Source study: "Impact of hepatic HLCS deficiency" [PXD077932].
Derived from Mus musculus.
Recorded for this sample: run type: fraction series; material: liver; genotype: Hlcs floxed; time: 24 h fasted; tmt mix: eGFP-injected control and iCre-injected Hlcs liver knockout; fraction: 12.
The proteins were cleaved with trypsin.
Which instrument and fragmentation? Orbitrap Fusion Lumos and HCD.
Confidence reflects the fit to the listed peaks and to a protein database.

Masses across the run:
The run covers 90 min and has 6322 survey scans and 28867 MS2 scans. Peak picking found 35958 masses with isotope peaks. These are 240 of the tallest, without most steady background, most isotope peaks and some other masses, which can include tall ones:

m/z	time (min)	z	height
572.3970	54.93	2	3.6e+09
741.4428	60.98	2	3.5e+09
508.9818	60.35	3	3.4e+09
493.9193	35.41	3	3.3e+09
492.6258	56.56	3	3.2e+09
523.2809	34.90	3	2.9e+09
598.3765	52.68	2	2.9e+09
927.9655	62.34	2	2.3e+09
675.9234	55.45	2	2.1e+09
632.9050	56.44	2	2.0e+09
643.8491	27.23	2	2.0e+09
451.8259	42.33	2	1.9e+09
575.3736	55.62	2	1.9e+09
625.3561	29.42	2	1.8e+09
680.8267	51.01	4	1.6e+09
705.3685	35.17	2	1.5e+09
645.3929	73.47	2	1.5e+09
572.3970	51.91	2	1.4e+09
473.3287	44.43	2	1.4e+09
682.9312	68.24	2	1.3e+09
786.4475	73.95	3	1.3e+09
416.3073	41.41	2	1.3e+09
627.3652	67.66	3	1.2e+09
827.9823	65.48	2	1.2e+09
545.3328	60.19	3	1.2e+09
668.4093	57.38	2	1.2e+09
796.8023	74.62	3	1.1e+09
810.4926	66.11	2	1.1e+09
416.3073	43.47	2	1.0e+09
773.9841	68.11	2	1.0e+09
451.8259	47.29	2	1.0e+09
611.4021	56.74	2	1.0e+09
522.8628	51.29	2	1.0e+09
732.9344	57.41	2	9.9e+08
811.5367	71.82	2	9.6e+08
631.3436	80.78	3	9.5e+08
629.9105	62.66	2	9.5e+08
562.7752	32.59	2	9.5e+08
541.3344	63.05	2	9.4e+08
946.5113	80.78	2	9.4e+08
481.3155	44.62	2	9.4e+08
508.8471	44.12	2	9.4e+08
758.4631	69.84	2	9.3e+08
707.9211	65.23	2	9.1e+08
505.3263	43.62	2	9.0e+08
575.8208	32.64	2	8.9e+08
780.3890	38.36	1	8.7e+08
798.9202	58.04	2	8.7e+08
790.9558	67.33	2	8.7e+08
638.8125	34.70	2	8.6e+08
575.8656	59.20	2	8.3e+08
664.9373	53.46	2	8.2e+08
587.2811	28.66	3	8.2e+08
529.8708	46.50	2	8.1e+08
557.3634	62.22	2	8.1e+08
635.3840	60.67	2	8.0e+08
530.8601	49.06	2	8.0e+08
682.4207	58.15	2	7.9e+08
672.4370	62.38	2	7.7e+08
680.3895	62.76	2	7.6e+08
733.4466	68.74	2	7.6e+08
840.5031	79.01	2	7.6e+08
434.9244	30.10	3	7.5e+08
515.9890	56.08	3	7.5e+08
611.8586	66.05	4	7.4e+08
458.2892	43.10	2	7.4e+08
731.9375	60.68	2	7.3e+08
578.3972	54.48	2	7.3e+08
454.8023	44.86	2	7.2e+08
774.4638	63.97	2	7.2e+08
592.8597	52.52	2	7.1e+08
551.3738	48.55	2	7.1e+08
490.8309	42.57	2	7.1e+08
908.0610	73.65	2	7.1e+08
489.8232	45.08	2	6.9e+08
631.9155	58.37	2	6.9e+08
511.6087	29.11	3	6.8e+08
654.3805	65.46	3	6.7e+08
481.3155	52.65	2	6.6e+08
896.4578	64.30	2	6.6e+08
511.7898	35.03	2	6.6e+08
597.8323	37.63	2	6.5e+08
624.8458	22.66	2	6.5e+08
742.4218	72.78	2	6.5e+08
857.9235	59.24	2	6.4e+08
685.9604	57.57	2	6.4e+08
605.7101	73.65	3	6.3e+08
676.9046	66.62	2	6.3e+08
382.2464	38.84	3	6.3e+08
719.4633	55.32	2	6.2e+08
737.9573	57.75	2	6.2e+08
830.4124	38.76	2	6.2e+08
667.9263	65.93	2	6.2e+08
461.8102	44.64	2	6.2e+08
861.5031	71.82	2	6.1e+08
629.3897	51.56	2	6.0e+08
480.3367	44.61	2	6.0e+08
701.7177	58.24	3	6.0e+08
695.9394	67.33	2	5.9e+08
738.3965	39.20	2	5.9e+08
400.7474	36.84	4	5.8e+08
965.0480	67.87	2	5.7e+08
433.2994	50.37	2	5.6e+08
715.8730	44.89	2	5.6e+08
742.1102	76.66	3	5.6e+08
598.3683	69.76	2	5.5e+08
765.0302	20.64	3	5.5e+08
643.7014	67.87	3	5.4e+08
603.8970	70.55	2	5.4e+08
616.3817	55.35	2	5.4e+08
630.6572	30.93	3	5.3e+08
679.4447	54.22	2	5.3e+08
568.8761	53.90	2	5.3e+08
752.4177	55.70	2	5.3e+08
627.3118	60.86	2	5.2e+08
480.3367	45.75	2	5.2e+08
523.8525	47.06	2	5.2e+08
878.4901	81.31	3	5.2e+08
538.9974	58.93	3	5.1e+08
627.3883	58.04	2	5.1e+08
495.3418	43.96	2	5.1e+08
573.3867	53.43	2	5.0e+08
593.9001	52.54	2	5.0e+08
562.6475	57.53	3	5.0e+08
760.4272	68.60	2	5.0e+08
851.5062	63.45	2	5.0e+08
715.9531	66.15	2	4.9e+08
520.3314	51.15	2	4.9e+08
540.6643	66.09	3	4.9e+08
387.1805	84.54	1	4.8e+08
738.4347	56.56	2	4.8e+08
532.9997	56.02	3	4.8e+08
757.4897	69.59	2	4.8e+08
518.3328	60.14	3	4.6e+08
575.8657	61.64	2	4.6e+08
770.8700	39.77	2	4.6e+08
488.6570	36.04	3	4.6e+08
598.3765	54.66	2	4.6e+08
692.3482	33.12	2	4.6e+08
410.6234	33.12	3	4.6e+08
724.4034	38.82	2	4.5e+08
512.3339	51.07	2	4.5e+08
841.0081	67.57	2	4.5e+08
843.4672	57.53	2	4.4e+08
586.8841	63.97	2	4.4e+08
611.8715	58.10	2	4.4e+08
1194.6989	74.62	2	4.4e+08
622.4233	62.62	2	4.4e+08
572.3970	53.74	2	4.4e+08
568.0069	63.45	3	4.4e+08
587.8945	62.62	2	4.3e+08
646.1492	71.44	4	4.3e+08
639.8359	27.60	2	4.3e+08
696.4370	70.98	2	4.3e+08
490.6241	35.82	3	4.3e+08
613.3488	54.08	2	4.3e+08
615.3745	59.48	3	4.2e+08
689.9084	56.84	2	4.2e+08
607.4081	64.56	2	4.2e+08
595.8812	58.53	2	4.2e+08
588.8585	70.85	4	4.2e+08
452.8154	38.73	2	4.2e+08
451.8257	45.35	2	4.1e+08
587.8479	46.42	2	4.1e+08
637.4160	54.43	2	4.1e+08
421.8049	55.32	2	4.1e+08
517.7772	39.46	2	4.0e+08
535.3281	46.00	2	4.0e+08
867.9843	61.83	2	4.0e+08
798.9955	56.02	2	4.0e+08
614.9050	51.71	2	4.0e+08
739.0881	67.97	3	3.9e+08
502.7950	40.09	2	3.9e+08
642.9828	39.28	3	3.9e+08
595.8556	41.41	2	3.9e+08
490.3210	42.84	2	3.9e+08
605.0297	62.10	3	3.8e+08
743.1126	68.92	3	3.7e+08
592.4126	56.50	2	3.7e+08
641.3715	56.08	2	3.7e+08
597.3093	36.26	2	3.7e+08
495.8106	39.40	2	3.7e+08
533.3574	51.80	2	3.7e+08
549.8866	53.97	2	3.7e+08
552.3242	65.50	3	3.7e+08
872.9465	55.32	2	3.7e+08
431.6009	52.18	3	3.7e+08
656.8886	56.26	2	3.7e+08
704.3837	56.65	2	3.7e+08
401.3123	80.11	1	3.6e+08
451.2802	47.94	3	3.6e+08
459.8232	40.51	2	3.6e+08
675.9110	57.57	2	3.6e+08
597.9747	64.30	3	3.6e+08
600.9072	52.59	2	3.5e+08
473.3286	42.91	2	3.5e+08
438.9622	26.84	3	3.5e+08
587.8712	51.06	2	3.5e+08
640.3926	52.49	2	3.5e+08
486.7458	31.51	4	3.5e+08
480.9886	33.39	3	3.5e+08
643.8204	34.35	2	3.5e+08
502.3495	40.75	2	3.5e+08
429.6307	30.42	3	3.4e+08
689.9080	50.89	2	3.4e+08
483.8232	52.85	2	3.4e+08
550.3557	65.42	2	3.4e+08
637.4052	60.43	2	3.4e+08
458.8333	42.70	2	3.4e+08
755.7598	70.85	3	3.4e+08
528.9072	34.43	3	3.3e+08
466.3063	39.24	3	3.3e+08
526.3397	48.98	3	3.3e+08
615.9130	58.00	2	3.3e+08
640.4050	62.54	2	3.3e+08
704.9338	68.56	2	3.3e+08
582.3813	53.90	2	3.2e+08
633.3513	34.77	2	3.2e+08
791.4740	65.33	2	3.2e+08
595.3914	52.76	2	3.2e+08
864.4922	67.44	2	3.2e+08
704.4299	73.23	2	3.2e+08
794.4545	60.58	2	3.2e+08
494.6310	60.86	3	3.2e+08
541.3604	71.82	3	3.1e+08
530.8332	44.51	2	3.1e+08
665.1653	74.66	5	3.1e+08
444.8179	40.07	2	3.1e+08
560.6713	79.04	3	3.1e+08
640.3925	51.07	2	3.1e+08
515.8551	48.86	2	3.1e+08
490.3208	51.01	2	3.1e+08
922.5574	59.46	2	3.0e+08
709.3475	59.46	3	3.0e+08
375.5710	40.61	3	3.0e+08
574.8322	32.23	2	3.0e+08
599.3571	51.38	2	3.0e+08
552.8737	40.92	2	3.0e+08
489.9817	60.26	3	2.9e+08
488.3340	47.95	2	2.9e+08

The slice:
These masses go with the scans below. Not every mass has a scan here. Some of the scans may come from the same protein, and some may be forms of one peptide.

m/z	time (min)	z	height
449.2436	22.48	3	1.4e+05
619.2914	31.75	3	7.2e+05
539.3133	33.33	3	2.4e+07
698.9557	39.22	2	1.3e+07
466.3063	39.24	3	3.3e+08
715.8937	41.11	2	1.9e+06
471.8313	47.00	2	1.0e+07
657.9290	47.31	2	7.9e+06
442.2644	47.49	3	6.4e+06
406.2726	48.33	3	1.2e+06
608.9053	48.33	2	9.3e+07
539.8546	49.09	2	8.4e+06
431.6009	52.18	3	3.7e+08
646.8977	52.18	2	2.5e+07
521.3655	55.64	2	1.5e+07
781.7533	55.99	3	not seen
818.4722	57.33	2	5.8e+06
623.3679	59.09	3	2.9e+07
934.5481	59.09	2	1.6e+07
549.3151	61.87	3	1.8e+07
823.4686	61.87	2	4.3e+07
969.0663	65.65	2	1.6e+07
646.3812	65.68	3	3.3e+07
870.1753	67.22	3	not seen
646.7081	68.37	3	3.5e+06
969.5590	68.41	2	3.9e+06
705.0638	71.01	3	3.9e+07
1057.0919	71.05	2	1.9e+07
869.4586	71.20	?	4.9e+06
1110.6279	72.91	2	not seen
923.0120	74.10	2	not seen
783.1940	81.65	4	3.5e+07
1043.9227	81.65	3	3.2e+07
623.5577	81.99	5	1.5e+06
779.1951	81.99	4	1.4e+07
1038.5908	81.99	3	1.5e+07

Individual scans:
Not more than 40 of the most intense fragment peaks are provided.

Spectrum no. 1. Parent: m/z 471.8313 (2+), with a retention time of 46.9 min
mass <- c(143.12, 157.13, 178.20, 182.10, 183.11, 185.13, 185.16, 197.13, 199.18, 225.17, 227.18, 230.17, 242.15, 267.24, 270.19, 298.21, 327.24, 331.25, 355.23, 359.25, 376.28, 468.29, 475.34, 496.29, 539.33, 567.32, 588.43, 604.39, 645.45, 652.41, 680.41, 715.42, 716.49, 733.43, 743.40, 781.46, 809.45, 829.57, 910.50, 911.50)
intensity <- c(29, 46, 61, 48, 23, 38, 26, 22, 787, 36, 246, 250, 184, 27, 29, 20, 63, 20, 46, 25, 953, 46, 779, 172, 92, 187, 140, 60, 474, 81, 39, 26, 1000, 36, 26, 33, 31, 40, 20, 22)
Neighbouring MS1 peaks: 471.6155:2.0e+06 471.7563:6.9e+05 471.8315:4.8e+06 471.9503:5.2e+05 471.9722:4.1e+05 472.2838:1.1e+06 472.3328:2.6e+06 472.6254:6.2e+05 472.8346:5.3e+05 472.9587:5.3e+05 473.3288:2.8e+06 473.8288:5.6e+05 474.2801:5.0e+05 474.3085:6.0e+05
Peptide call: IIAGLVK(tmt) (confidence 99%)
Source protein: Flavin-containing monooxygenase 5 (Fmo5, P97872)
Peak annotations:
157.13	internal IA-CO
185.13	internal IA
199.18	a2
227.18	b2
230.17	whole tag
242.15	internal IAG
298.21	b3
327.24	a4
355.23	b4
359.25	y1-NH3
376.28	y1
475.34	y2
588.43	y3
645.45	y4
716.49	y5
829.57	y6

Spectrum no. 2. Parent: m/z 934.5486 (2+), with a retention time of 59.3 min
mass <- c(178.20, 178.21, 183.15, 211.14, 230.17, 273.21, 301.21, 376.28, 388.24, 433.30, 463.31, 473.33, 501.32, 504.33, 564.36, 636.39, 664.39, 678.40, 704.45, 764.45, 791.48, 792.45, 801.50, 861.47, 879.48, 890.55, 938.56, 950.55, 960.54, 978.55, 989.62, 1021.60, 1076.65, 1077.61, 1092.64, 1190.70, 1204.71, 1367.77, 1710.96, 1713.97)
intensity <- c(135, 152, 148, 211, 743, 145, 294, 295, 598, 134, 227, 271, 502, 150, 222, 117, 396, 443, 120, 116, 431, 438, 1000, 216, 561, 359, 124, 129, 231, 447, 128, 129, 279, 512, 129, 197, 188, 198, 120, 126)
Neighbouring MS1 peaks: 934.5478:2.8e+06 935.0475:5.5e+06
Peptide call: (tmt)-ASIYQSVVINTSK(tmt) (confidence 99%)
Source protein: Flavin-containing monooxygenase 5 (Fmo5, P97872)
Peak annotations:
230.17	whole tag
273.21	a1
301.21	b1
376.28	y1
388.24	b2
463.31	y2
473.33	a3
501.32	b3
564.36	y3
636.39	a4
664.39	b4
678.40	y4
764.45	a5
791.48	y5
792.45	b5
861.47	b6-H2O
879.48	b6
890.55	y6
950.55	a7
960.54	b7-H2O
978.55	b7
989.62	y7
1076.65	y8
1077.61	b8
1190.70	b9
1204.71	y9
1367.77	y10

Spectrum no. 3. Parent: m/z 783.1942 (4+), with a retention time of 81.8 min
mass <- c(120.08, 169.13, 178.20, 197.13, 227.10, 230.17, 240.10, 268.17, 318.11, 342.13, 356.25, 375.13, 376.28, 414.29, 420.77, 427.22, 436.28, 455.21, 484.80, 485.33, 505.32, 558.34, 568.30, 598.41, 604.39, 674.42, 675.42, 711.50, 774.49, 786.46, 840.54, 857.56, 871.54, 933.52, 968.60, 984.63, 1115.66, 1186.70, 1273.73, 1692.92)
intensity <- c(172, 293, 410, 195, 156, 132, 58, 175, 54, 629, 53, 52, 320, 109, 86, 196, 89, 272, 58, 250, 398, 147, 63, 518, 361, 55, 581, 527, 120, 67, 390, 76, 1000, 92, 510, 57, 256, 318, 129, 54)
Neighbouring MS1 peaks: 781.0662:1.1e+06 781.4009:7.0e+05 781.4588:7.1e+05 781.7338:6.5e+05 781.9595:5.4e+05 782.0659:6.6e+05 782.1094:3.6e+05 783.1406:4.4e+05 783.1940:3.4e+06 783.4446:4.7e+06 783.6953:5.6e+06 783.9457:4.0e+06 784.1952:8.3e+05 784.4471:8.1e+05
Peptide call: (tmt)-AIALLEQFASM(ox)TGIPEDIIPVAVEK(tmt) (confidence 99%)
Source protein: Carboxylesterase 1F (Ces1f, Q91WU0)
Peak annotations:
120.08	immonium F
169.13	internal PV-CO
197.13	internal PV
227.10	internal PE
230.17	whole tag
268.17	internal GIP
342.13	internal PED
376.28	y1
414.29	b2
436.28	y6²⁺
455.21	internal IPED
485.33	b3
505.32	y2
568.30	internal PEDII
598.41	b4
604.39	y3
675.42	y4
711.50	b5
774.49	y5
840.54	b6
871.54	y6
968.60	b7
984.63	y7
1115.66	b8
1186.70	b9
1273.73	b10

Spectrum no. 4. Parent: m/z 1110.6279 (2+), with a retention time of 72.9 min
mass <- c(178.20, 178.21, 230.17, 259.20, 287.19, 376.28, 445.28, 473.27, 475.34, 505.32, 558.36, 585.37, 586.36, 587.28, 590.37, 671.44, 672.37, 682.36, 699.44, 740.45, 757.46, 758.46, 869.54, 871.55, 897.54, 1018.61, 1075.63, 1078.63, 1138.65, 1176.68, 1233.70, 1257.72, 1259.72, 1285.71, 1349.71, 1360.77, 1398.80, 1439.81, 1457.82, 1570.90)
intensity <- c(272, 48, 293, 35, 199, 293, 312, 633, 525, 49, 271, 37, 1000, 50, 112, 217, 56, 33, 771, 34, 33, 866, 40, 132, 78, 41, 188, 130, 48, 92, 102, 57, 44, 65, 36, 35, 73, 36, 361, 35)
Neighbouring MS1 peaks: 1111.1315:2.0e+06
Peptide call: (tmt)-GWLLPTM(ox)TGFLPADVK(tmt) (confidence 99%)
Source protein: Carboxylesterase 1F (Ces1f, Q91WU0)
Peak annotations:
230.17	whole tag
259.20	a1
287.19	b1
376.28	y1
445.28	a2
473.27	b2
475.34	y2
558.36	a3
586.36	b3
590.37	y3
671.44	a4
699.44	b4
740.45	y5-H2O
758.46	y5
869.54	a6
871.55	y6
897.54	b6
1018.61	y7
1075.63	y8
1078.63	precursor-CH4SO²⁺
1138.65	b9-CH4SO
1176.68	y9
1259.72	y10-CH4SO
1285.71	b10-CH4SO
1349.71	b10
1360.77	y11-CH4SO
1398.80	b11-CH4SO
1457.82	y12-CH4SO
1570.90	y13-CH4SO

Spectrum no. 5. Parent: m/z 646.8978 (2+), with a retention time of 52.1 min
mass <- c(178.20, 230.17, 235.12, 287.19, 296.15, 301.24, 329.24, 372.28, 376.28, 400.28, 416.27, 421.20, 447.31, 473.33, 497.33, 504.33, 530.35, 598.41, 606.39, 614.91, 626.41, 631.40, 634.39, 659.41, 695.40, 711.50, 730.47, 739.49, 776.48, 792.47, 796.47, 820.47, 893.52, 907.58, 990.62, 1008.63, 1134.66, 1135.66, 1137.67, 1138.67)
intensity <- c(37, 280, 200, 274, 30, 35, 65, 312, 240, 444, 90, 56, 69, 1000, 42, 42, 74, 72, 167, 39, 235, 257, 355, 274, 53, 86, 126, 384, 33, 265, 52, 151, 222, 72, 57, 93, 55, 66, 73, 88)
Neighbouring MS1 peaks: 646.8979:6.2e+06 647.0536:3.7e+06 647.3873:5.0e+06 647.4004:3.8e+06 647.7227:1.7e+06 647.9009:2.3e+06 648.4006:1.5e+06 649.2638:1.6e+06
Peptide call: (tmt)-GLPHWPK(tmt) (confidence 99%)
Source protein: Carboxylesterase 1F (Ces1f, Q91WU0)
Peak annotations:
230.17	whole tag
235.12	internal PH
287.19	b1
372.28	a2
376.28	y1
400.28	b2
421.20	internal PHW
473.33	y2
497.33	b3
606.39	a4
634.39	b4
659.41	y3
792.47	a5
796.47	y4
820.47	b5
893.52	y5

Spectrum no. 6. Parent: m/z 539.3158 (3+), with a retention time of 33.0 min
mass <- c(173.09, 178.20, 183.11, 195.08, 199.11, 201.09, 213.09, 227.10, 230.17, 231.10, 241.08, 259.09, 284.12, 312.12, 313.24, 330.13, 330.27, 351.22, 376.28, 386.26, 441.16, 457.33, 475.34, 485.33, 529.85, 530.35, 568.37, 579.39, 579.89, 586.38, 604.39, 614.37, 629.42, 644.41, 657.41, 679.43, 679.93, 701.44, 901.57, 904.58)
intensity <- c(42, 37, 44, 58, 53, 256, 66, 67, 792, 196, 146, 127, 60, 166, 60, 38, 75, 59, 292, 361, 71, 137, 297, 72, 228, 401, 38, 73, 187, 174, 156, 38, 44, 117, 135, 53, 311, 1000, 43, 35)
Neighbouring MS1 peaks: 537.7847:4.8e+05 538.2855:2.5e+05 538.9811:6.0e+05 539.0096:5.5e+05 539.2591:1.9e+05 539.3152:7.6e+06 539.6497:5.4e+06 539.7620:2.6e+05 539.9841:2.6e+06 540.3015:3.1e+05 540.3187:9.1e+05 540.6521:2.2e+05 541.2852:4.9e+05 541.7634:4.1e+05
Peptide call: EEAEVK(tmt)PEVK(tmt) (confidence 99%)
Source protein: Eukaryotic translation initiation factor 3 subunit J-A (Eif3j1, Q3UGC7) (or a close relative)
Peak annotations:
173.09	internal EA-CO
199.11	internal PE-CO
201.09	internal EA
227.10	internal PE
230.17	whole tag
231.10	a2
241.08	b2-H2O
259.09	b2
312.12	b3-H2O
330.13	b3
351.22	y4²⁺
376.28	y1
441.16	b4-H2O
457.33	y2-H2O
475.34	y2
529.85	y5²⁺
579.39	y6²⁺
586.38	y3-H2O
604.39	y3
657.41	internal AEVK(tmt)
679.43	y8²⁺
701.44	y4

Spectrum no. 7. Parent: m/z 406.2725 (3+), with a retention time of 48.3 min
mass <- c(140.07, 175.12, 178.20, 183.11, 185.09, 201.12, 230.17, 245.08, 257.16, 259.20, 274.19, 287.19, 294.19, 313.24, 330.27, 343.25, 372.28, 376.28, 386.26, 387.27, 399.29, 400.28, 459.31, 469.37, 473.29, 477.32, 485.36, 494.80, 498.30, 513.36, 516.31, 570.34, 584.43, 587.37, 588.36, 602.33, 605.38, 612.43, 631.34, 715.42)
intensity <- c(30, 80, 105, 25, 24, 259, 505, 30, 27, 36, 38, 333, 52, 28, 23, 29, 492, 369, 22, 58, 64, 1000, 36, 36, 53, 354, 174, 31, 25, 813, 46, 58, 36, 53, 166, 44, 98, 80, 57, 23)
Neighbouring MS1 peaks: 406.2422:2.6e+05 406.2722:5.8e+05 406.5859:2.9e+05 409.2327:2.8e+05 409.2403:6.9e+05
Peptide call: (tmt)-GILVQTK(tmt) (confidence 98%)
Source protein: Histone H1.2 (H1-2, P15864)
Peak annotations:
230.17	whole tag
259.20	a1
287.19	b1
294.19	y3-H2O²⁺
372.28	a2
376.28	y1
400.28	b2
459.31	y2-H2O
477.32	y2
485.36	a3
513.36	b3
584.43	a4
587.37	y3-H2O
588.36	y3-NH3
605.38	y3
612.43	b4

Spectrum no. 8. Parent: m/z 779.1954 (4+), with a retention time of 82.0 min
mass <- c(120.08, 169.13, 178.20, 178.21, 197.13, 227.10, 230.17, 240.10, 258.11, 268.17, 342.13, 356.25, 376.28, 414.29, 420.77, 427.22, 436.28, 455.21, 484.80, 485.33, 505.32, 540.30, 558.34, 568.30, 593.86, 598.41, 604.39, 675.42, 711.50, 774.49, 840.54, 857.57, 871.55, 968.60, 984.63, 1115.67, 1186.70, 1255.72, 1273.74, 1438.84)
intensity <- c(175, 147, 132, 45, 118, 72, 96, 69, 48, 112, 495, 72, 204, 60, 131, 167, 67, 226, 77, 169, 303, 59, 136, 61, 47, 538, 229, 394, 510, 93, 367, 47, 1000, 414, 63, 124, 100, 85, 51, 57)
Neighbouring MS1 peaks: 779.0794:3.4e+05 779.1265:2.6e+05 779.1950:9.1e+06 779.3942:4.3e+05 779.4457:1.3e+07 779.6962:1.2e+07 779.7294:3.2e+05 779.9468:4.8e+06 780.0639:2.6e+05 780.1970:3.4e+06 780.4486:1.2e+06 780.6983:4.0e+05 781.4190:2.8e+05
Compared with scan 3, the neutral mass is about 16.00 Da lighter. Recurring here: scan 3's y1, y2, y3, y4, y5, y6, y6²⁺ and y7.
Peptide call: (tmt)-AIALLEQFASMTGIPEDIIPVAVEK(tmt) (confidence 99%)
Source protein: Carboxylesterase 1F (Ces1f, Q91WU0)
Peak annotations:
120.08	immonium F
169.13	internal PV-CO
197.13	internal PV
227.10	internal PE
230.17	whole tag
240.10	internal EQ-H2O
258.11	internal EQ
268.17	internal GIP
342.13	internal PED
376.28	y1
414.29	b2
436.28	y6²⁺
455.21	internal IPED
485.33	b3
505.32	y2
568.30	internal PEDII
598.41	b4
604.39	y3
675.42	y4
711.50	b5
774.49	y5
840.54	b6
871.55	y6
968.60	b7
984.63	y7
1115.67	b8
1186.70	b9
1255.72	b10-H2O
1273.74	b10
1438.84	y11

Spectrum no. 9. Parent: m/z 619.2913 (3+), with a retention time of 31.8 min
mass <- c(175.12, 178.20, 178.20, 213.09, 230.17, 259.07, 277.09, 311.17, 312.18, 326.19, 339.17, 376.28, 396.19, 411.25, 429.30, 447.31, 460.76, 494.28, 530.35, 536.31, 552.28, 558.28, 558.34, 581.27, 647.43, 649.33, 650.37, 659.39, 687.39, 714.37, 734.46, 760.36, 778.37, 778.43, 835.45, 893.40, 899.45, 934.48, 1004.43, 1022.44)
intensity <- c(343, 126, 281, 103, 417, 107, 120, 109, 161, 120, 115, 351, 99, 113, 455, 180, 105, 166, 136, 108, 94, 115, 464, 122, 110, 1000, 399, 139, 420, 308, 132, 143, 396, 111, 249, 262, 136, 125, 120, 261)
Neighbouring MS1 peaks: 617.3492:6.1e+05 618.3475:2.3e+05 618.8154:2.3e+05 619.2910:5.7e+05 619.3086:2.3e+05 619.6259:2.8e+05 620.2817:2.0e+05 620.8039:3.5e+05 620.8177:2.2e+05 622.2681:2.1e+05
Peptide call: K(tmt)AEEM(ox)EDEPFTER (confidence 99%)
Source protein: Thyroid hormone receptor-associated protein 3 (Thrap3, Q569Z6)
Peak annotations:
175.12	y1
230.17	whole tag
259.07	internal EM(ox)-H2O
277.09	internal EM(ox)
429.30	b2
530.35	a3
552.28	y4
558.34	b3
649.33	y5
659.39	a4
687.39	b4
760.36	y6-H2O
778.37	y6
893.40	y7
1004.43	y8-H2O
1022.44	y8

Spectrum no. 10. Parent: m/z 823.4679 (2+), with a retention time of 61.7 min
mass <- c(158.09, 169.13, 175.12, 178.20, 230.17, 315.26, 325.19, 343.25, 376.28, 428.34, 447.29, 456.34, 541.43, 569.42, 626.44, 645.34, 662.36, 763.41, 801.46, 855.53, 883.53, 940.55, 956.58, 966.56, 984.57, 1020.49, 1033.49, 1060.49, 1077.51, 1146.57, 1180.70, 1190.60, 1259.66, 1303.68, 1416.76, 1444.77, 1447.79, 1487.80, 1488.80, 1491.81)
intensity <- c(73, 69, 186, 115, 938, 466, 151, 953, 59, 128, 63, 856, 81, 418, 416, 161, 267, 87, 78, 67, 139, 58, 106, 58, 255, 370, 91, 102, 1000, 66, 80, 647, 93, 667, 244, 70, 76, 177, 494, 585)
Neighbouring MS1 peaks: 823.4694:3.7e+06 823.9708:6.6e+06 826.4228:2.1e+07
Peptide call: (tmt)-LLLGPC(cam)TPVQYR (confidence 99%)
Source protein: Flavin-containing monooxygenase 5 (Fmo5, P97872)
Peak annotations:
158.09	y1-NH3
175.12	y1
230.17	whole tag
315.26	a1
325.19	internal PVQ
343.25	b1
428.34	a2
456.34	b2
541.43	a3
569.42	b3
626.44	b4
645.34	y5-NH3
662.36	y5
763.41	y6
855.53	a6
883.53	b6
956.58	a7
966.56	b7-H2O
984.57	b7
1020.49	y8
1060.49	y9-NH3
1077.51	y9
1180.70	b9
1190.60	y10
1303.68	y11

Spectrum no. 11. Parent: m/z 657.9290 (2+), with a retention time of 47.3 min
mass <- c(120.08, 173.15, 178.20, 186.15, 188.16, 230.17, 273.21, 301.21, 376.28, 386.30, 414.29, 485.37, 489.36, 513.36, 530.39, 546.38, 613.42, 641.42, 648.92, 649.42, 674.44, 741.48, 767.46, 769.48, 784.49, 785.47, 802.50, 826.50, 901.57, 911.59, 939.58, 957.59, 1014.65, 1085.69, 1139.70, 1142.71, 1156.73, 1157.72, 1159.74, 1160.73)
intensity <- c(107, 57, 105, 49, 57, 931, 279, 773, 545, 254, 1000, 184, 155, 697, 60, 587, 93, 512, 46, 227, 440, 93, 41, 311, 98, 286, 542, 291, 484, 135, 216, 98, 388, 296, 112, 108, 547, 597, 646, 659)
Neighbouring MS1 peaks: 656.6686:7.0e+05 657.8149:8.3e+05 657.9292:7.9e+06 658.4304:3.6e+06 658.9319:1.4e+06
Peptide call: (tmt)-ALVQQGLK(tmt) (confidence 99%)
Source protein: Dehydrogenase/reductase SDR family member 11 (Dhrs11, Q3U0B3)
Peak annotations:
230.17	whole tag
273.21	a1
301.21	b1
376.28	y1
386.30	a2
414.29	b2
485.37	a3
489.36	y2
513.36	b3
546.38	y3
613.42	a4
641.42	b4
648.92	precursor-H2O²⁺
649.42	precursor-NH3²⁺
674.44	y4
741.48	a5
769.48	b5
785.47	y5-NH3
802.50	y5
826.50	b6
901.57	y6
911.59	a7
939.58	b7
1014.65	y7

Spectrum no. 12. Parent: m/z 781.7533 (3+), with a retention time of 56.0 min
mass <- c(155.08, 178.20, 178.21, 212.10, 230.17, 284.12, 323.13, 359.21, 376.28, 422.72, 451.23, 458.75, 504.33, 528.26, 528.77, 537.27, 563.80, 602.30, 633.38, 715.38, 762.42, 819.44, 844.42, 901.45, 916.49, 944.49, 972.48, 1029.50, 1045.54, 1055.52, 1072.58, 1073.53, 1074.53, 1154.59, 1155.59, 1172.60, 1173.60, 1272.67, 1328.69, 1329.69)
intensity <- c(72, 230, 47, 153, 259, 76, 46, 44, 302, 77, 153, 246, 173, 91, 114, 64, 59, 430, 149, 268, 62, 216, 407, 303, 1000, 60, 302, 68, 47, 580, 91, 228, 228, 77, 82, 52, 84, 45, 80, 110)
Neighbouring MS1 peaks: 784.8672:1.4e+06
Peptide call: (tmt)-EQDLEGATVVGVPGEEQK(tmt) (confidence 99%)
Source protein: Microtubule-associated protein tau (Mapt, P10637)
Peak annotations:
155.08	internal PG
230.17	whole tag
284.12	internal PGE
359.21	b1
376.28	y1
458.75	y6²⁺
504.33	y2
602.30	b3
633.38	y3
715.38	b4
762.42	y4
819.44	y5
844.42	b5
901.45	b6
916.49	y6
944.49	a7
972.48	b7
1045.54	a8
1055.52	b8-H2O
1072.58	y8
1073.53	b8
1074.53	b8 iso1
1154.59	b9-H2O
1155.59	b9-H2O iso1
1172.60	b9
1328.69	b11
1329.69	b11 iso1

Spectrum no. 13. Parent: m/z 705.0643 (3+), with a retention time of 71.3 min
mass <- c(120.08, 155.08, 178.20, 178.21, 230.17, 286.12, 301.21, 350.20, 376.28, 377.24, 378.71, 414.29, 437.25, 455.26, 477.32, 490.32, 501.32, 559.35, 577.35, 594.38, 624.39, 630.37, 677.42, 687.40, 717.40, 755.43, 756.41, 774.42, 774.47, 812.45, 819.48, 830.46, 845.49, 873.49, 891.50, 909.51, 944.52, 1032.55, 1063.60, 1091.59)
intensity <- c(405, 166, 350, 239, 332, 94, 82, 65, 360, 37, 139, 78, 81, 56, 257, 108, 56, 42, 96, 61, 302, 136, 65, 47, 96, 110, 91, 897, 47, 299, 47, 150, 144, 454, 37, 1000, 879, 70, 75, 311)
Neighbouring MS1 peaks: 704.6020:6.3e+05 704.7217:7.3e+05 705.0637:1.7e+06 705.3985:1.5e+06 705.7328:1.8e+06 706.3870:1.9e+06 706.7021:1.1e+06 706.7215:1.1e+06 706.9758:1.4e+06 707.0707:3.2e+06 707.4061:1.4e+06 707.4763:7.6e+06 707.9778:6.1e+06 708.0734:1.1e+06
Peptide call: (tmt)-AISESGVAFIPGMFTK(tmt) (confidence 99%)
Source protein: Carboxylesterase 1F (Ces1f, Q91WU0)
Peak annotations:
120.08	immonium F
155.08	internal PG
230.17	whole tag
286.12	internal PGM
301.21	b1
376.28	y1
414.29	b2
455.26	y6²⁺
477.32	y2
501.32	b3
624.39	y3
630.37	b4
717.40	b5
755.43	y4
756.41	b6-H2O
774.42	b6
812.45	y5
845.49	a7
873.49	b7
891.50	y6-H2O
909.51	y6
944.52	b8
1063.60	a9
1091.59	b9

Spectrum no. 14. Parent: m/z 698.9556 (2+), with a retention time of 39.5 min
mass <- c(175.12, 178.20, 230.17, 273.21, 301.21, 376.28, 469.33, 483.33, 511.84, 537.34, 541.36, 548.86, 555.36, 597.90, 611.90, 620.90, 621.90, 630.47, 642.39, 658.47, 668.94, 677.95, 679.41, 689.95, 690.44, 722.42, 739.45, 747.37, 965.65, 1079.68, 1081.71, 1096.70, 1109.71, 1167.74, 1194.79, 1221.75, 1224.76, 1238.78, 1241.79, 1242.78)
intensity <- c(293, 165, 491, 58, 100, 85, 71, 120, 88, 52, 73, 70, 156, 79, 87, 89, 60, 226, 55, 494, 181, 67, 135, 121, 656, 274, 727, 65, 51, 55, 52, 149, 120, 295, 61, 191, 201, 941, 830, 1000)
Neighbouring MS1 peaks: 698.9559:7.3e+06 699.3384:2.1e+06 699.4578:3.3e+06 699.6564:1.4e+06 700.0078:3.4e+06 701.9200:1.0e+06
Peptide call: (tmt)-AK(tmt)PPLGSLR (confidence 99%)
Source protein: Carboxylesterase 1F (Ces1f, Q91WU0) (or a close relative)
Peak annotations:
175.12	y1
230.17	whole tag
273.21	a1
301.21	b1
483.33	b5²⁺
511.84	b6²⁺
548.86	y8²⁺
555.36	b7²⁺
611.90	b8²⁺
630.47	a2
642.39	y6
658.47	b2
689.95	precursor-H2O²⁺
690.44	precursor-NH3²⁺
722.42	y7-NH3
739.45	y7
965.65	b5
1079.68	y8-NH3
1081.71	a7
1096.70	y8
1109.71	b7

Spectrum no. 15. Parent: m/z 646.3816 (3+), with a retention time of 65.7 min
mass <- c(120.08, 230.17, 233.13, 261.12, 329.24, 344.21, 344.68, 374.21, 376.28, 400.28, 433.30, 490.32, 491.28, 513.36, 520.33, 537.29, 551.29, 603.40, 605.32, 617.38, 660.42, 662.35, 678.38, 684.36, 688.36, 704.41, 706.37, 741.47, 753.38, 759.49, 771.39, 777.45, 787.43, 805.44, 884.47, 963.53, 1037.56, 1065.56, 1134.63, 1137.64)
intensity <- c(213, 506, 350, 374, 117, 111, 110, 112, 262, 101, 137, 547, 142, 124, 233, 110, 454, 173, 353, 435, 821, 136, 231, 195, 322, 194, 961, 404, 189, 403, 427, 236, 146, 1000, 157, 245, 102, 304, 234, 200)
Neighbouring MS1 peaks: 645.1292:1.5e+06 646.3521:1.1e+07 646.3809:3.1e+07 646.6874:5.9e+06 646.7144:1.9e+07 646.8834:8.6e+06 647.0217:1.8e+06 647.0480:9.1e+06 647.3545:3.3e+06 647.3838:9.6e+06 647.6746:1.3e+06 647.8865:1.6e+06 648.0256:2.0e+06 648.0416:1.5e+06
Peptide call: (tmt)-NFNTVPYIVGINK(tmt) (confidence 99%)
Source protein: Carboxylesterase 1F (Ces1f, Q91WU0) (or a close relative)
Peak annotations:
120.08	immonium F
230.17	whole tag
233.13	internal PY-CO
261.12	internal PY
344.21	b1
374.21	internal PYI
376.28	y1
490.32	y2
491.28	b2
603.40	y3
605.32	b3
660.42	y4
678.38	a4
688.36	b4-H2O
706.37	b4
759.49	y5
777.45	a5
787.43	b5-H2O
805.44	b5
1037.56	a7
1065.56	b7
Probably co-isolated: (tmt)-GYSFSLTTFSPSGK(tmt)/3 at m/z 646.35, with y2 433.30, y3 520.33, b3 537.29, y4 617.38, b4 684.36, y5 704.41, b5 771.39, b6 884.47

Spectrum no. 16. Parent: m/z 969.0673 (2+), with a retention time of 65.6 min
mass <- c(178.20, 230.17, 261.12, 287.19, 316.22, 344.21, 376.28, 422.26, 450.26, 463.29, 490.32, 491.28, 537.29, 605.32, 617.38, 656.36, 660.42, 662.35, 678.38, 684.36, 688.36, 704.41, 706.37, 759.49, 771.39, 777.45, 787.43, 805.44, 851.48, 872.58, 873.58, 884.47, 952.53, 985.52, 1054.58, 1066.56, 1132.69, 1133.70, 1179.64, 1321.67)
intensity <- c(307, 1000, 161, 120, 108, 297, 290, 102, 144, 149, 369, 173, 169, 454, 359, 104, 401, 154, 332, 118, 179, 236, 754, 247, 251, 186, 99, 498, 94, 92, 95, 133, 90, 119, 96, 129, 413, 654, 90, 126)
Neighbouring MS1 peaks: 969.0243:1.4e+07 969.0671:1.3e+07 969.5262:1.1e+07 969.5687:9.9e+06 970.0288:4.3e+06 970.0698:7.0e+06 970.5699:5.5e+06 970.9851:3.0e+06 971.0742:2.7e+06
The same neutral mass as scan 15, at another charge and at about the same time. The peaks in common include scan 15's b2, b3, b4, b5, y1, y2, y4 and y5.
Peptide call: (tmt)-NFNTVPYIVGINK(tmt) (confidence 99%)
Source protein: Carboxylesterase 1F (Ces1f, Q91WU0) (or a close relative)
Peak annotations:
230.17	whole tag
261.12	internal PY
316.22	a1
344.21	b1
376.28	y1
463.29	a2
490.32	y2
491.28	b2
605.32	b3
660.42	y4
678.38	a4
688.36	b4-H2O
706.37	b4
759.49	y5
777.45	a5
787.43	b5-H2O
805.44	b5
872.58	y6
873.58	y6 iso1
1132.69	y8
Probably co-isolated: (tmt)-GYSFSLTTFSPSGK(tmt)/2 at m/z 969.02, with b2 450.26, b3 537.29, y4 617.38, b4 684.36, y5 704.41, b5 771.39, y6 851.48, b6 884.47, y7 952.53, b7 985.52

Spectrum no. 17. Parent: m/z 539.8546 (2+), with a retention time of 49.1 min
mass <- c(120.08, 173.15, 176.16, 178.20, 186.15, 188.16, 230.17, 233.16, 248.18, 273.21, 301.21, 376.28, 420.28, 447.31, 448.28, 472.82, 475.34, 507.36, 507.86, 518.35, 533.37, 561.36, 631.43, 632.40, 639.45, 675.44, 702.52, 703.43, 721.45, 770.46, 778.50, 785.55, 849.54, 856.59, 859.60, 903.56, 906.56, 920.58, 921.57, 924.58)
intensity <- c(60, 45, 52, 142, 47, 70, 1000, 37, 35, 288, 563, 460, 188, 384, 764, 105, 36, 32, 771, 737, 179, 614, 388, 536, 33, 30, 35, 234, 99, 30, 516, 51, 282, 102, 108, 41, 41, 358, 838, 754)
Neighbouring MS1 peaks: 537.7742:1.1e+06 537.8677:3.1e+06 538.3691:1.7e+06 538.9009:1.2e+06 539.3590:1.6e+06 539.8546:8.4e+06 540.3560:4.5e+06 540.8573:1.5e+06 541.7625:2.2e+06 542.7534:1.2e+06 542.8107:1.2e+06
Peptide call: no confident match

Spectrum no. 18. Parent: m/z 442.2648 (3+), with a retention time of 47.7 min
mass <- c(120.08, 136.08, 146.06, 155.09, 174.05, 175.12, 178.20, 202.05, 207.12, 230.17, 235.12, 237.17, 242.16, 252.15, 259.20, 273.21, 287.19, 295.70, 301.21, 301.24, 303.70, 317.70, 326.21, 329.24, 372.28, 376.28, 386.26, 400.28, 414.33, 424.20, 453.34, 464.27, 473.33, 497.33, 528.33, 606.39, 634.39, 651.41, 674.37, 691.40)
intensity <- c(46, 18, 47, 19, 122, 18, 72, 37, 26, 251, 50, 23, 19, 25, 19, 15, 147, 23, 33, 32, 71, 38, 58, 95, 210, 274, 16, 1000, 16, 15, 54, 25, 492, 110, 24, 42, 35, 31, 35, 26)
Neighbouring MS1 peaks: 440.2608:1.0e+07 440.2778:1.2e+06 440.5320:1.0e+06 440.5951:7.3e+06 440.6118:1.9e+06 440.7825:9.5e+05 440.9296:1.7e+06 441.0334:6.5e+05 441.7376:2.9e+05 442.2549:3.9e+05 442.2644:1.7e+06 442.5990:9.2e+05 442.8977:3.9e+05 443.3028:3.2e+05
Against scan 5, this peptide measures about 31.99 Da heavier. The peaks in common include that scan's b1, b2, b3, b4, y1 and y2. Moved by the same mass: that scan's y3 to 691.40.
Peptide call: (tmt)-GLPHW(diox)PK(tmt) (confidence 90%)
Source protein: Carboxylesterase 1F (Ces1f, Q91WU0)
Peak annotations:
207.12	internal PH-CO
230.17	whole tag
235.12	internal PH
237.17	y2²⁺
259.20	a1
287.19	b1
317.70	b4²⁺
372.28	a2
376.28	y1
400.28	b2
473.33	y2
497.33	b3
606.39	a4
634.39	b4
674.37	y3-NH3
691.40	y3

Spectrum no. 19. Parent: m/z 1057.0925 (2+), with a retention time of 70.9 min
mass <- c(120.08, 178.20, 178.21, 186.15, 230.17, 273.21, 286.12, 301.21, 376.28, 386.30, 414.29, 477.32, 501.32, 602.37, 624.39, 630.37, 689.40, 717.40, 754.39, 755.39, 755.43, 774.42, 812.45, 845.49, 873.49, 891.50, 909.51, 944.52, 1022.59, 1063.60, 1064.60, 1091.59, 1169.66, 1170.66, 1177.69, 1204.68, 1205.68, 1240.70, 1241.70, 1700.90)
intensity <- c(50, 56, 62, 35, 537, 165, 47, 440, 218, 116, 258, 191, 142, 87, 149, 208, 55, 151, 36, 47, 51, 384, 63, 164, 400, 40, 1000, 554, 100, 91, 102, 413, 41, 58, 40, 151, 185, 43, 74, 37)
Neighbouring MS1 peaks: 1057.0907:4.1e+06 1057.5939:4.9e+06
The same neutral mass as scan 13, at another charge and at about the same time. Recurring here: that scan's b8, b9, y1, y2, y3, y4, y5 and y6.
Peptide call: (tmt)-AISESGVAFIPGMFTK(tmt) (confidence 99%)
Source protein: Carboxylesterase 1F (Ces1f, Q91WU0)
Peak annotations:
120.08	immonium F
230.17	whole tag
273.21	a1
286.12	internal PGM
301.21	b1
376.28	y1
386.30	a2
414.29	b2
477.32	y2
501.32	b3
602.37	a4
624.39	y3
630.37	b4
689.40	a5
717.40	b5
755.43	y4
774.42	b6
812.45	y5
845.49	a7
873.49	b7
891.50	y6-H2O
909.51	y6
944.52	b8
1022.59	y7
1063.60	a9
1064.60	a9 iso1
1091.59	b9
1169.66	y8
1170.66	y8 iso1
1204.68	b10
1205.68	b10 iso1
1240.70	y9

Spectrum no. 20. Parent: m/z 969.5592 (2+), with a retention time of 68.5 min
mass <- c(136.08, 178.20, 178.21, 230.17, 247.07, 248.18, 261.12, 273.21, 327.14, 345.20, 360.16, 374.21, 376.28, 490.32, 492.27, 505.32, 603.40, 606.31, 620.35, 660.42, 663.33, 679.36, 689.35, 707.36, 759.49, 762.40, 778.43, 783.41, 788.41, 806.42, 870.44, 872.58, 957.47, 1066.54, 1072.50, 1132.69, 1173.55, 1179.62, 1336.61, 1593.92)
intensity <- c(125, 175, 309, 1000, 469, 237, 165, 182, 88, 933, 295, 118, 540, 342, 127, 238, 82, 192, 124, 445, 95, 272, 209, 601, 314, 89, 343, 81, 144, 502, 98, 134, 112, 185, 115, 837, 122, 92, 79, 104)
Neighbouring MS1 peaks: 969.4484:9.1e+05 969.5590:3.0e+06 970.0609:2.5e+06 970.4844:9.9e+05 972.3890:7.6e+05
Compared with scan 15, this peptide measures about 0.98 Da heavier. Shared peaks include that scan's y1, y2, y3, y4 and y5. Shifted by that mass: scan 15's b1 to 345.20, b2 to 492.27, b3 to 606.31, b4 to 707.36, b5 to 806.42.
Peptide call: (tmt)-N(deam)FNTVPYIVGINK(tmt) (confidence 99%)
Source protein: Carboxylesterase 1F (Ces1f, Q91WU0) (or a close relative)
Peak annotations:
136.08	immonium Y
230.17	whole tag
261.12	internal PY
345.20	b1
374.21	internal PYI
376.28	y1
490.32	y2
492.27	b2
603.40	y3
606.31	b3
660.42	y4
679.36	a4
689.35	b4-H2O
707.36	b4
759.49	y5
778.43	a5
788.41	b5-H2O
806.42	b5
872.58	y6
1066.54	b7
1132.69	y8
1179.62	b8
1593.92	y12

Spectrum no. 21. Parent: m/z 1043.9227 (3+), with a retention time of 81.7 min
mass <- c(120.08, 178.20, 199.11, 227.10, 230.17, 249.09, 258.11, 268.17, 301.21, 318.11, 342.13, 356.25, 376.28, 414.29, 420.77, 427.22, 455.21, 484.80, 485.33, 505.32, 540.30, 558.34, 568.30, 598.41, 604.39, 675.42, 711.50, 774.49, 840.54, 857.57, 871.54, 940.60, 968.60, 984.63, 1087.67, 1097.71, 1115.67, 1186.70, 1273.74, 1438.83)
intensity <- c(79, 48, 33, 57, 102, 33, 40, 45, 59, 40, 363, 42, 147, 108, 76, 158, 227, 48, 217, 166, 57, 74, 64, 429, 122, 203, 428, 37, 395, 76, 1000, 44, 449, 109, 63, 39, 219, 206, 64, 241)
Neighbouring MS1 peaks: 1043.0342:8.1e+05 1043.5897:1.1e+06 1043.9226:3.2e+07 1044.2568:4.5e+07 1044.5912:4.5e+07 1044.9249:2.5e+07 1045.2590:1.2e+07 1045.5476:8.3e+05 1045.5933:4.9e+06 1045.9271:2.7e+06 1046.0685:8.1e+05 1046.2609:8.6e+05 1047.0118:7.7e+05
Same neutral mass as scan 3, in a different charge state and at about the same time. The peaks in common include scan 3's b10, y1, y2, y3, y4, y5, y6 and y7.
Peptide call: (tmt)-AIALLEQFASM(ox)TGIPEDIIPVAVEK(tmt) (confidence 99%)
Source protein: Carboxylesterase 1F (Ces1f, Q91WU0)
Peak annotations:
120.08	immonium F
199.11	internal PE-CO
227.10	internal PE
230.17	whole tag
249.09	internal M(ox)T
258.11	internal EQ
268.17	internal GIP
301.21	b1
342.13	internal PED
376.28	y1
414.29	b2
455.21	internal IPED
485.33	b3
505.32	y2
568.30	internal PEDII
598.41	b4
604.39	y3
675.42	y4
711.50	b5
774.49	y5
840.54	b6
871.54	y6
940.60	a7
968.60	b7
984.63	y7
1087.67	a8
1097.71	y8
1115.67	b8
1186.70	b9
1273.74	b10
1438.83	y11

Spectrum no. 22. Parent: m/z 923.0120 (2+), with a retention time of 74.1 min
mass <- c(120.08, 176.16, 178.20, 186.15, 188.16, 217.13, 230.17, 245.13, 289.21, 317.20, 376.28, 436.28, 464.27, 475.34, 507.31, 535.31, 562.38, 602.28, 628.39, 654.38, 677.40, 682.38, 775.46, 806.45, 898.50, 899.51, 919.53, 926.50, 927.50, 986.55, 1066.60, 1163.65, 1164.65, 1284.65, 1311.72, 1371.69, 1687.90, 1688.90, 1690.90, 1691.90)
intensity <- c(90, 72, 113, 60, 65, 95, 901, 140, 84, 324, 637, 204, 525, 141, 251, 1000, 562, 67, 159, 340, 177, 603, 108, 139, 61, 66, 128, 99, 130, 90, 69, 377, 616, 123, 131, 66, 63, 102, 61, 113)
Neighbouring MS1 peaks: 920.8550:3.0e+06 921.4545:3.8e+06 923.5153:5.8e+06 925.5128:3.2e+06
Peptide call: (tmt)-SFAFPFLEDSVK(tmt) (confidence 99%)
Source protein: Flavin-containing monooxygenase 5 (Fmo5, P97872)
Peak annotations:
120.08	immonium F
217.13	internal FP-CO
230.17	whole tag
245.13	internal FP
289.21	a1
317.20	b1
376.28	y1
436.28	a2
464.27	b2
475.34	y2
507.31	a3
535.31	b3
562.38	y3
602.28	internal PFLED
654.38	a4
677.40	y4
682.38	b4
806.45	y5
898.50	a6
899.51	a6 iso1
919.53	y6
926.50	b6
1066.60	y7
1163.65	y8

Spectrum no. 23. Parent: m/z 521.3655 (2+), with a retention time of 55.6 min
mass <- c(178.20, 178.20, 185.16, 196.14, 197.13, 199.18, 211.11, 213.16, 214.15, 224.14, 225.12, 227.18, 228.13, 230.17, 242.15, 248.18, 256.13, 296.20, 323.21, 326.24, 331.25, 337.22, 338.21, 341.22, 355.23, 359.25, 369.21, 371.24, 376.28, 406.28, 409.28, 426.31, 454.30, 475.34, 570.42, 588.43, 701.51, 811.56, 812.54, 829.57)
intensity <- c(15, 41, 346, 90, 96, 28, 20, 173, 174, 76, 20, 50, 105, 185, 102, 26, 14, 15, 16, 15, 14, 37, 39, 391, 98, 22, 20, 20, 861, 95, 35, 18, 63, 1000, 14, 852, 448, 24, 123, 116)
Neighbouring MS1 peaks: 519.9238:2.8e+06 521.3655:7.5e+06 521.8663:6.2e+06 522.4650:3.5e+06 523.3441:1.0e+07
Peptide call: LVQLLVK(tmt) (confidence 99%)
Source protein: Junction plakoglobin (Jup, Q02257)
Peak annotations:
185.16	a2
199.18	internal LL-CO
213.16	b2
214.15	internal QL-CO
227.18	internal LL
228.13	internal VQ
230.17	whole tag
242.15	internal QL
323.21	b3-H2O
326.24	internal LLV
341.22	b3
355.23	internal QLL
359.25	y1-NH3
376.28	y1
426.31	a4
454.30	b4
475.34	y2
570.42	y3-H2O
588.43	y3
701.51	y4
812.54	y5-NH3
829.57	y5

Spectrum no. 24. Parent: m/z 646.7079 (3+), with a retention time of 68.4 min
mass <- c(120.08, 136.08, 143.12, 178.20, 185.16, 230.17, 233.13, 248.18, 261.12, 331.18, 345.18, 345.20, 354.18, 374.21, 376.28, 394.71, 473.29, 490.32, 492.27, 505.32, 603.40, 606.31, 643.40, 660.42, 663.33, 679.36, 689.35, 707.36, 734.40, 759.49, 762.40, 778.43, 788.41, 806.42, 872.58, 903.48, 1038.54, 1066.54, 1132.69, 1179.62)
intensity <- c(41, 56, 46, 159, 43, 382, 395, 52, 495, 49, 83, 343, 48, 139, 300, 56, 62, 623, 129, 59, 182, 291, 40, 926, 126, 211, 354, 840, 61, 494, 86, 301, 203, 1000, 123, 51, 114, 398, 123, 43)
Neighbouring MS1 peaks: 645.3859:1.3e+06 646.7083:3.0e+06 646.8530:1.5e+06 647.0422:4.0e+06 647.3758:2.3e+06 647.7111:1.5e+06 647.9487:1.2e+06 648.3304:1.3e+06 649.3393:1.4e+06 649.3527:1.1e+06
Same neutral mass as scan 20, in a different charge state and at about the same time. Recurring here: that scan's b8, y1, y2, y3, y4, y5, y6 and y8.
Peptide call: (tmt)-N(deam)FNTVPYIVGINK(tmt) (confidence 99%)
Source protein: Carboxylesterase 1F (Ces1f, Q91WU0) (or a close relative)
Peak annotations:
120.08	immonium F
136.08	immonium Y
230.17	whole tag
233.13	internal PY-CO
261.12	internal PY
345.20	b1
374.21	internal PYI
376.28	y1
473.29	y2-NH3
490.32	y2
492.27	b2
603.40	y3
606.31	b3
643.40	y4-NH3
660.42	y4
679.36	a4
689.35	b4-H2O
707.36	b4
759.49	y5
778.43	a5
788.41	b5-H2O
806.42	b5
872.58	y6
903.48	b6
1038.54	a7
1066.54	b7
1132.69	y8
1179.62	b8

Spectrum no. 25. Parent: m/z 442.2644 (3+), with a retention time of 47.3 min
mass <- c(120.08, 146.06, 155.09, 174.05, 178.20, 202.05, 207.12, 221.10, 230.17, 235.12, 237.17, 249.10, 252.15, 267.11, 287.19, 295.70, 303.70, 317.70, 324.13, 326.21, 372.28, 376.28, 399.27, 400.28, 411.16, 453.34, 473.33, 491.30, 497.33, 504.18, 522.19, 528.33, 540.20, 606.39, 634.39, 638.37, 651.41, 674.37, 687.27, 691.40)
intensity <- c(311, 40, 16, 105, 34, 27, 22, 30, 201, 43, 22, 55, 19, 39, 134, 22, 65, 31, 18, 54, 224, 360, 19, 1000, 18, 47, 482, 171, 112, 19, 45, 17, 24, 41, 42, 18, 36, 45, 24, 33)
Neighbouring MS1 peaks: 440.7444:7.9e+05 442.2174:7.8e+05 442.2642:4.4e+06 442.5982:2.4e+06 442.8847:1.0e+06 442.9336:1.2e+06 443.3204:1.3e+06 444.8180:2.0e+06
Same precursor as scan 18 and at about the same time. The peaks in common include scan 18's b2, b3, b4, b4²⁺, y1, y2, y2²⁺ and y3.
Peptide call: (tmt)-GLPHW(diox)PK(tmt) (confidence 90%)
Source protein: Carboxylesterase 1F (Ces1f, Q91WU0)
Peak annotations:
207.12	internal PH-CO
230.17	whole tag
235.12	internal PH
237.17	y2²⁺
287.19	b1
317.70	b4²⁺
372.28	a2
376.28	y1
400.28	b2
473.33	y2
497.33	b3
606.39	a4
634.39	b4
674.37	y3-NH3
691.40	y3

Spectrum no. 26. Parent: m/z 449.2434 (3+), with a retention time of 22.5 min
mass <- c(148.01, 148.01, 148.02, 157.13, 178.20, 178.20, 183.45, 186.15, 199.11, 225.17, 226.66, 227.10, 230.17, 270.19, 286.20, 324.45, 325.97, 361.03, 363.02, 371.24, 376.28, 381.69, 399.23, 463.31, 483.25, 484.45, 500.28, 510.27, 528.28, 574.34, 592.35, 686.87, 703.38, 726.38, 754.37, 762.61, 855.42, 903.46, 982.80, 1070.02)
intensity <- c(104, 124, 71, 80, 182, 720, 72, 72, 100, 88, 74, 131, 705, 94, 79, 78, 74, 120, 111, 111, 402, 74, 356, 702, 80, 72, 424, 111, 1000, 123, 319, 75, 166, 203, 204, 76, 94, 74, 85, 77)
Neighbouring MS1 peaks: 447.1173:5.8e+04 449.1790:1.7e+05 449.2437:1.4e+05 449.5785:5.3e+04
Peptide call: RLEEPEESK(tmt) (confidence 99%)
Source protein: Eukaryotic translation initiation factor 3 subunit J-A (Eif3j1, Q3UGC7) (or a close relative)
Peak annotations:
199.11	internal EP-CO
227.10	internal EP
230.17	whole tag
270.19	b2
371.24	a3
376.28	y1
399.23	b3
463.31	y2
500.28	a4
510.27	b4-H2O
528.28	b4
574.34	y3-H2O
592.35	y3
703.38	y4-H2O
726.38	a6
754.37	b6

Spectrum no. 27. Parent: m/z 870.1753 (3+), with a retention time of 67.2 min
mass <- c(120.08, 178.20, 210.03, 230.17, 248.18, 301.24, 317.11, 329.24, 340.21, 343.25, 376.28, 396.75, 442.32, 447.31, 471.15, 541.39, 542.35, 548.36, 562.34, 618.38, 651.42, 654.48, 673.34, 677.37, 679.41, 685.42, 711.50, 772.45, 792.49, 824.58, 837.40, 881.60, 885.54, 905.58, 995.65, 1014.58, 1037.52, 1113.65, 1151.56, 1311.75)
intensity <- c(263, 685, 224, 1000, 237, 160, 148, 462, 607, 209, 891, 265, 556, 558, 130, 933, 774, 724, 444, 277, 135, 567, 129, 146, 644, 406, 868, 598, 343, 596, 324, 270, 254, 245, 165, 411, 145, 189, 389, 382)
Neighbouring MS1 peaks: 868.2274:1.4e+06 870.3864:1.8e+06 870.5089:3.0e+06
Peptide call: (tmt)-VIVIGIGNSGGDLAVEISHTAK(tmt) (confidence 99%)
Source protein: Flavin-containing monooxygenase 5 (Fmo5, P97872)
Peak annotations:
230.17	whole tag
301.24	a1
317.11	internal SGGD
329.24	b1
376.28	y1
442.32	b2
447.31	y2
541.39	b3
548.36	y3
654.48	b4
685.42	y4
711.50	b5
772.45	y5
824.58	b6
881.60	b7
885.54	y6
995.65	b8
1014.58	y7
1113.65	y8
1311.75	b12

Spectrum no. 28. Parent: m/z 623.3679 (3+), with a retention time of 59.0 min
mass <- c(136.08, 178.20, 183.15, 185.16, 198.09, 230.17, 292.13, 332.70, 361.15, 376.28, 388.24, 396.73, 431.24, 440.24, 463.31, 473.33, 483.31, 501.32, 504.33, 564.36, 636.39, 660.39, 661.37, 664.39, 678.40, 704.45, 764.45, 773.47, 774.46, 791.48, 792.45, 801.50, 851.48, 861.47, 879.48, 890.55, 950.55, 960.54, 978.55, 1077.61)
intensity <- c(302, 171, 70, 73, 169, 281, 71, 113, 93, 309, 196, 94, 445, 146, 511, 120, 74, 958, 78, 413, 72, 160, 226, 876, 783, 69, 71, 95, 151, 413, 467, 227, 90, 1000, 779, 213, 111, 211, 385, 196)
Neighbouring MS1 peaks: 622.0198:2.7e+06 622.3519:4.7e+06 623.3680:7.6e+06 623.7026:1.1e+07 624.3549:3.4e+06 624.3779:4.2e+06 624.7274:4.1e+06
The same neutral mass as scan 2, in a different charge state and at about the same time. Shared peaks include scan 2's b7, b8, y1, y2, y3, y4, y5 and y6.
Peptide call: (tmt)-ASIYQSVVINTSK(tmt) (confidence 99%)
Source protein: Flavin-containing monooxygenase 5 (Fmo5, P97872)
Peak annotations:
136.08	immonium Y
230.17	whole tag
292.13	internal YQ
376.28	y1
388.24	b2
463.31	y2
473.33	a3
483.31	b3-H2O
501.32	b3
564.36	y3
636.39	a4
660.39	y4-H2O
661.37	y4-NH3
664.39	b4
678.40	y4
764.45	a5
773.47	y5-H2O
774.46	y5-NH3
791.48	y5
792.45	b5
851.48	a6
861.47	b6-H2O
879.48	b6
890.55	y6
950.55	a7
960.54	b7-H2O
978.55	b7
1077.61	b8

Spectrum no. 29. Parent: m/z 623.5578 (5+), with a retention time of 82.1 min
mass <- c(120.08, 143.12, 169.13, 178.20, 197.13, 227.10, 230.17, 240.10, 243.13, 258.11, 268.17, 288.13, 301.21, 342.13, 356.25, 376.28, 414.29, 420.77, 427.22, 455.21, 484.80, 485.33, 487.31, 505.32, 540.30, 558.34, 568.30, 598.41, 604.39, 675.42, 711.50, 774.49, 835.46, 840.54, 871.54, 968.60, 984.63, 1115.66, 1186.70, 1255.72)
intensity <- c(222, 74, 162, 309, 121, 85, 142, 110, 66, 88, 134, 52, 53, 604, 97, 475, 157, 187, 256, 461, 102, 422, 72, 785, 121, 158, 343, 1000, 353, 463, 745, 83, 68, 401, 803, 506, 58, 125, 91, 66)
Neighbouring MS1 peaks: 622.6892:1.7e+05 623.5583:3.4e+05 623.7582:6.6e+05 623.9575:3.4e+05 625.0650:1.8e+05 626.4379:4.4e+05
The same neutral mass as scan 8, at another charge and at about the same time. The peaks in common include that scan's b9, y1, y2, y3, y4, y5, y6 and y7.
Peptide call: (tmt)-AIALLEQFASMTGIPEDIIPVAVEK(tmt) (confidence 99%)
Source protein: Carboxylesterase 1F (Ces1f, Q91WU0)
Peak annotations:
120.08	immonium F
169.13	internal PV-CO
197.13	internal PV
227.10	internal PE
230.17	whole tag
240.10	internal EQ-H2O
243.13	internal LE
258.11	internal EQ
268.17	internal GIP
301.21	b1
342.13	internal PED
376.28	y1
414.29	b2
455.21	internal IPED
485.33	b3
487.31	y2-H2O
505.32	y2
568.30	internal PEDII
598.41	b4
604.39	y3
675.42	y4
711.50	b5
774.49	y5
840.54	b6
871.54	y6
968.60	b7
984.63	y7
1115.66	b8
1186.70	b9
1255.72	b10-H2O

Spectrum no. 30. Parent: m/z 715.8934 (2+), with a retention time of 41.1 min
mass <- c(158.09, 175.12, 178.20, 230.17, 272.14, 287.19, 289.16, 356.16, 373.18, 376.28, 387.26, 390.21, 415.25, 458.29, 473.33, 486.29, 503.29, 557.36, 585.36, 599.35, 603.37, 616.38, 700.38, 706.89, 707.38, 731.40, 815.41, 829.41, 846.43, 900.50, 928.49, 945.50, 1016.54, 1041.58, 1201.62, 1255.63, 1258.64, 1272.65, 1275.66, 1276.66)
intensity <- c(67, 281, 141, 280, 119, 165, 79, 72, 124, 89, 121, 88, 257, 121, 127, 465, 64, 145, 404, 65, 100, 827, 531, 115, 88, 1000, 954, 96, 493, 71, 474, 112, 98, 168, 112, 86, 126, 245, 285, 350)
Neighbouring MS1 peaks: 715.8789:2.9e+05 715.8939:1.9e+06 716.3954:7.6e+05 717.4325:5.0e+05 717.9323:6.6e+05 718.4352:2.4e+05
Peptide call: (tmt)-GQAVN(deam)DLITNR (confidence 99%)
Source protein: Carboxylesterase 1F (Ces1f, Q91WU0)
Peak annotations:
158.09	y1-NH3
175.12	y1
230.17	whole tag
272.14	y2-NH3
287.19	b1
289.16	y2
373.18	y3-NH3
387.26	a2
390.21	y3
415.25	b2
458.29	a3
486.29	b3
503.29	y4
557.36	a4
585.36	b4
599.35	y5-NH3
616.38	y5
700.38	b5
706.89	precursor-H2O²⁺
707.38	precursor-NH3²⁺
731.40	y6
815.41	b6
829.41	y7-NH3
846.43	y7
900.50	a7
928.49	b7
945.50	y8
1016.54	y9
1041.58	b8

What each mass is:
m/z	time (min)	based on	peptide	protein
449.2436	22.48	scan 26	RLEEPEESK(tmt)	Eif3j1 (or a close relative)
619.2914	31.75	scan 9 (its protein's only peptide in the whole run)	K(tmt)AEEM(ox)EDEPFTER	Thrap3 (rests on one peptide)
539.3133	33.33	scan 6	EEAEVK(tmt)PEVK(tmt)	Eif3j1 (or a close relative)
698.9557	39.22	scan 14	(tmt)-AK(tmt)PPLGSLR	Ces1f (or a close relative)
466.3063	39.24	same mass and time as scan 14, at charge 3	(tmt)-AK(tmt)PPLGSLR	Ces1f (or a close relative)
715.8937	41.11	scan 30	(tmt)-GQAVN(deam)DLITNR	Ces1f
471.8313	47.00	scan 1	IIAGLVK(tmt)	Fmo5
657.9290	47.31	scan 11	(tmt)-ALVQQGLK(tmt)	Dhrs11
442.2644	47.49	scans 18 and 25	(tmt)-GLPHW(diox)PK(tmt)	Ces1f
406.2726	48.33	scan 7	(tmt)-GILVQTK(tmt)	H1-2
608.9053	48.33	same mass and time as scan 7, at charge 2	(tmt)-GILVQTK(tmt)	H1-2
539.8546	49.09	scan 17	unlabelled	-
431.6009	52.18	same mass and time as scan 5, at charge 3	(tmt)-GLPHWPK(tmt)	Ces1f
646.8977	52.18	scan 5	(tmt)-GLPHWPK(tmt)	Ces1f
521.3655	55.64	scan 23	LVQLLVK(tmt)	Jup
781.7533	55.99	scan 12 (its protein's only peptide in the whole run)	(tmt)-EQDLEGATVVGVPGEEQK(tmt)	Mapt (rests on one peptide)
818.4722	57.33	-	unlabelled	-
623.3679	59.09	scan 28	(tmt)-ASIYQSVVINTSK(tmt)	Fmo5
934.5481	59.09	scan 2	(tmt)-ASIYQSVVINTSK(tmt)	Fmo5
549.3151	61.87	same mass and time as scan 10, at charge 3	(tmt)-LLLGPC(cam)TPVQYR	Fmo5
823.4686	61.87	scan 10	(tmt)-LLLGPC(cam)TPVQYR	Fmo5
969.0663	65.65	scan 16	(tmt)-NFNTVPYIVGINK(tmt)	Ces1f (or a close relative)
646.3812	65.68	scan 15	(tmt)-NFNTVPYIVGINK(tmt)	Ces1f (or a close relative)
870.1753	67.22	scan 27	(tmt)-VIVIGIGNSGGDLAVEISHTAK(tmt)	Fmo5
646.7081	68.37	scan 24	(tmt)-N(deam)FNTVPYIVGINK(tmt)	Ces1f (or a close relative)
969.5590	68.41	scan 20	(tmt)-N(deam)FNTVPYIVGINK(tmt)	Ces1f (or a close relative)
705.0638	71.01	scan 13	(tmt)-AISESGVAFIPGMFTK(tmt)	Ces1f
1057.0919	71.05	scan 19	(tmt)-AISESGVAFIPGMFTK(tmt)	Ces1f
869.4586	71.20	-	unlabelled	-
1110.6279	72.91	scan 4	(tmt)-GWLLPTM(ox)TGFLPADVK(tmt)	Ces1f
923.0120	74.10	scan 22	(tmt)-SFAFPFLEDSVK(tmt)	Fmo5
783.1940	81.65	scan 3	(tmt)-AIALLEQFASM(ox)TGIPEDIIPVAVEK(tmt)	Ces1f
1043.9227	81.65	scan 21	(tmt)-AIALLEQFASM(ox)TGIPEDIIPVAVEK(tmt)	Ces1f
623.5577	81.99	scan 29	(tmt)-AIALLEQFASMTGIPEDIIPVAVEK(tmt)	Ces1f
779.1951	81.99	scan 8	(tmt)-AIALLEQFASMTGIPEDIIPVAVEK(tmt)	Ces1f
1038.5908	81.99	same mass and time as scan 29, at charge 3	(tmt)-AIALLEQFASMTGIPEDIIPVAVEK(tmt)	Ces1f

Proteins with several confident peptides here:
- Scans 1, 2, 10, 22, 27 and 28: 5 peptides of Flavin-containing monooxygenase 5 (Fmo5, P97872). These scans cover residues 53-65, 188-209, 293-299, 333-344 and 463-474 of its 533 residues.
- Scans 3, 4, 5, 8, 13, 14, 15, 16, 18, 19, 20, 21, 24, 25, 29 and 30: 7 peptides of Carboxylesterase 1F (Ces1f, Q91WU0). These scans cover residues 56-64, 94-104, 243-258, 339-351, 355-370, 376-400 and 511-517 of its 561 residues. 2 of the peptides could also come from a close relative.
- Scans 6 and 26: 2 peptides of Eukaryotic translation initiation factor 3 subunit J-A (Eif3j1, Q3UGC7). These scans cover residues 64-73 and 101-109 of its 261 residues. Each could also come from a close relative.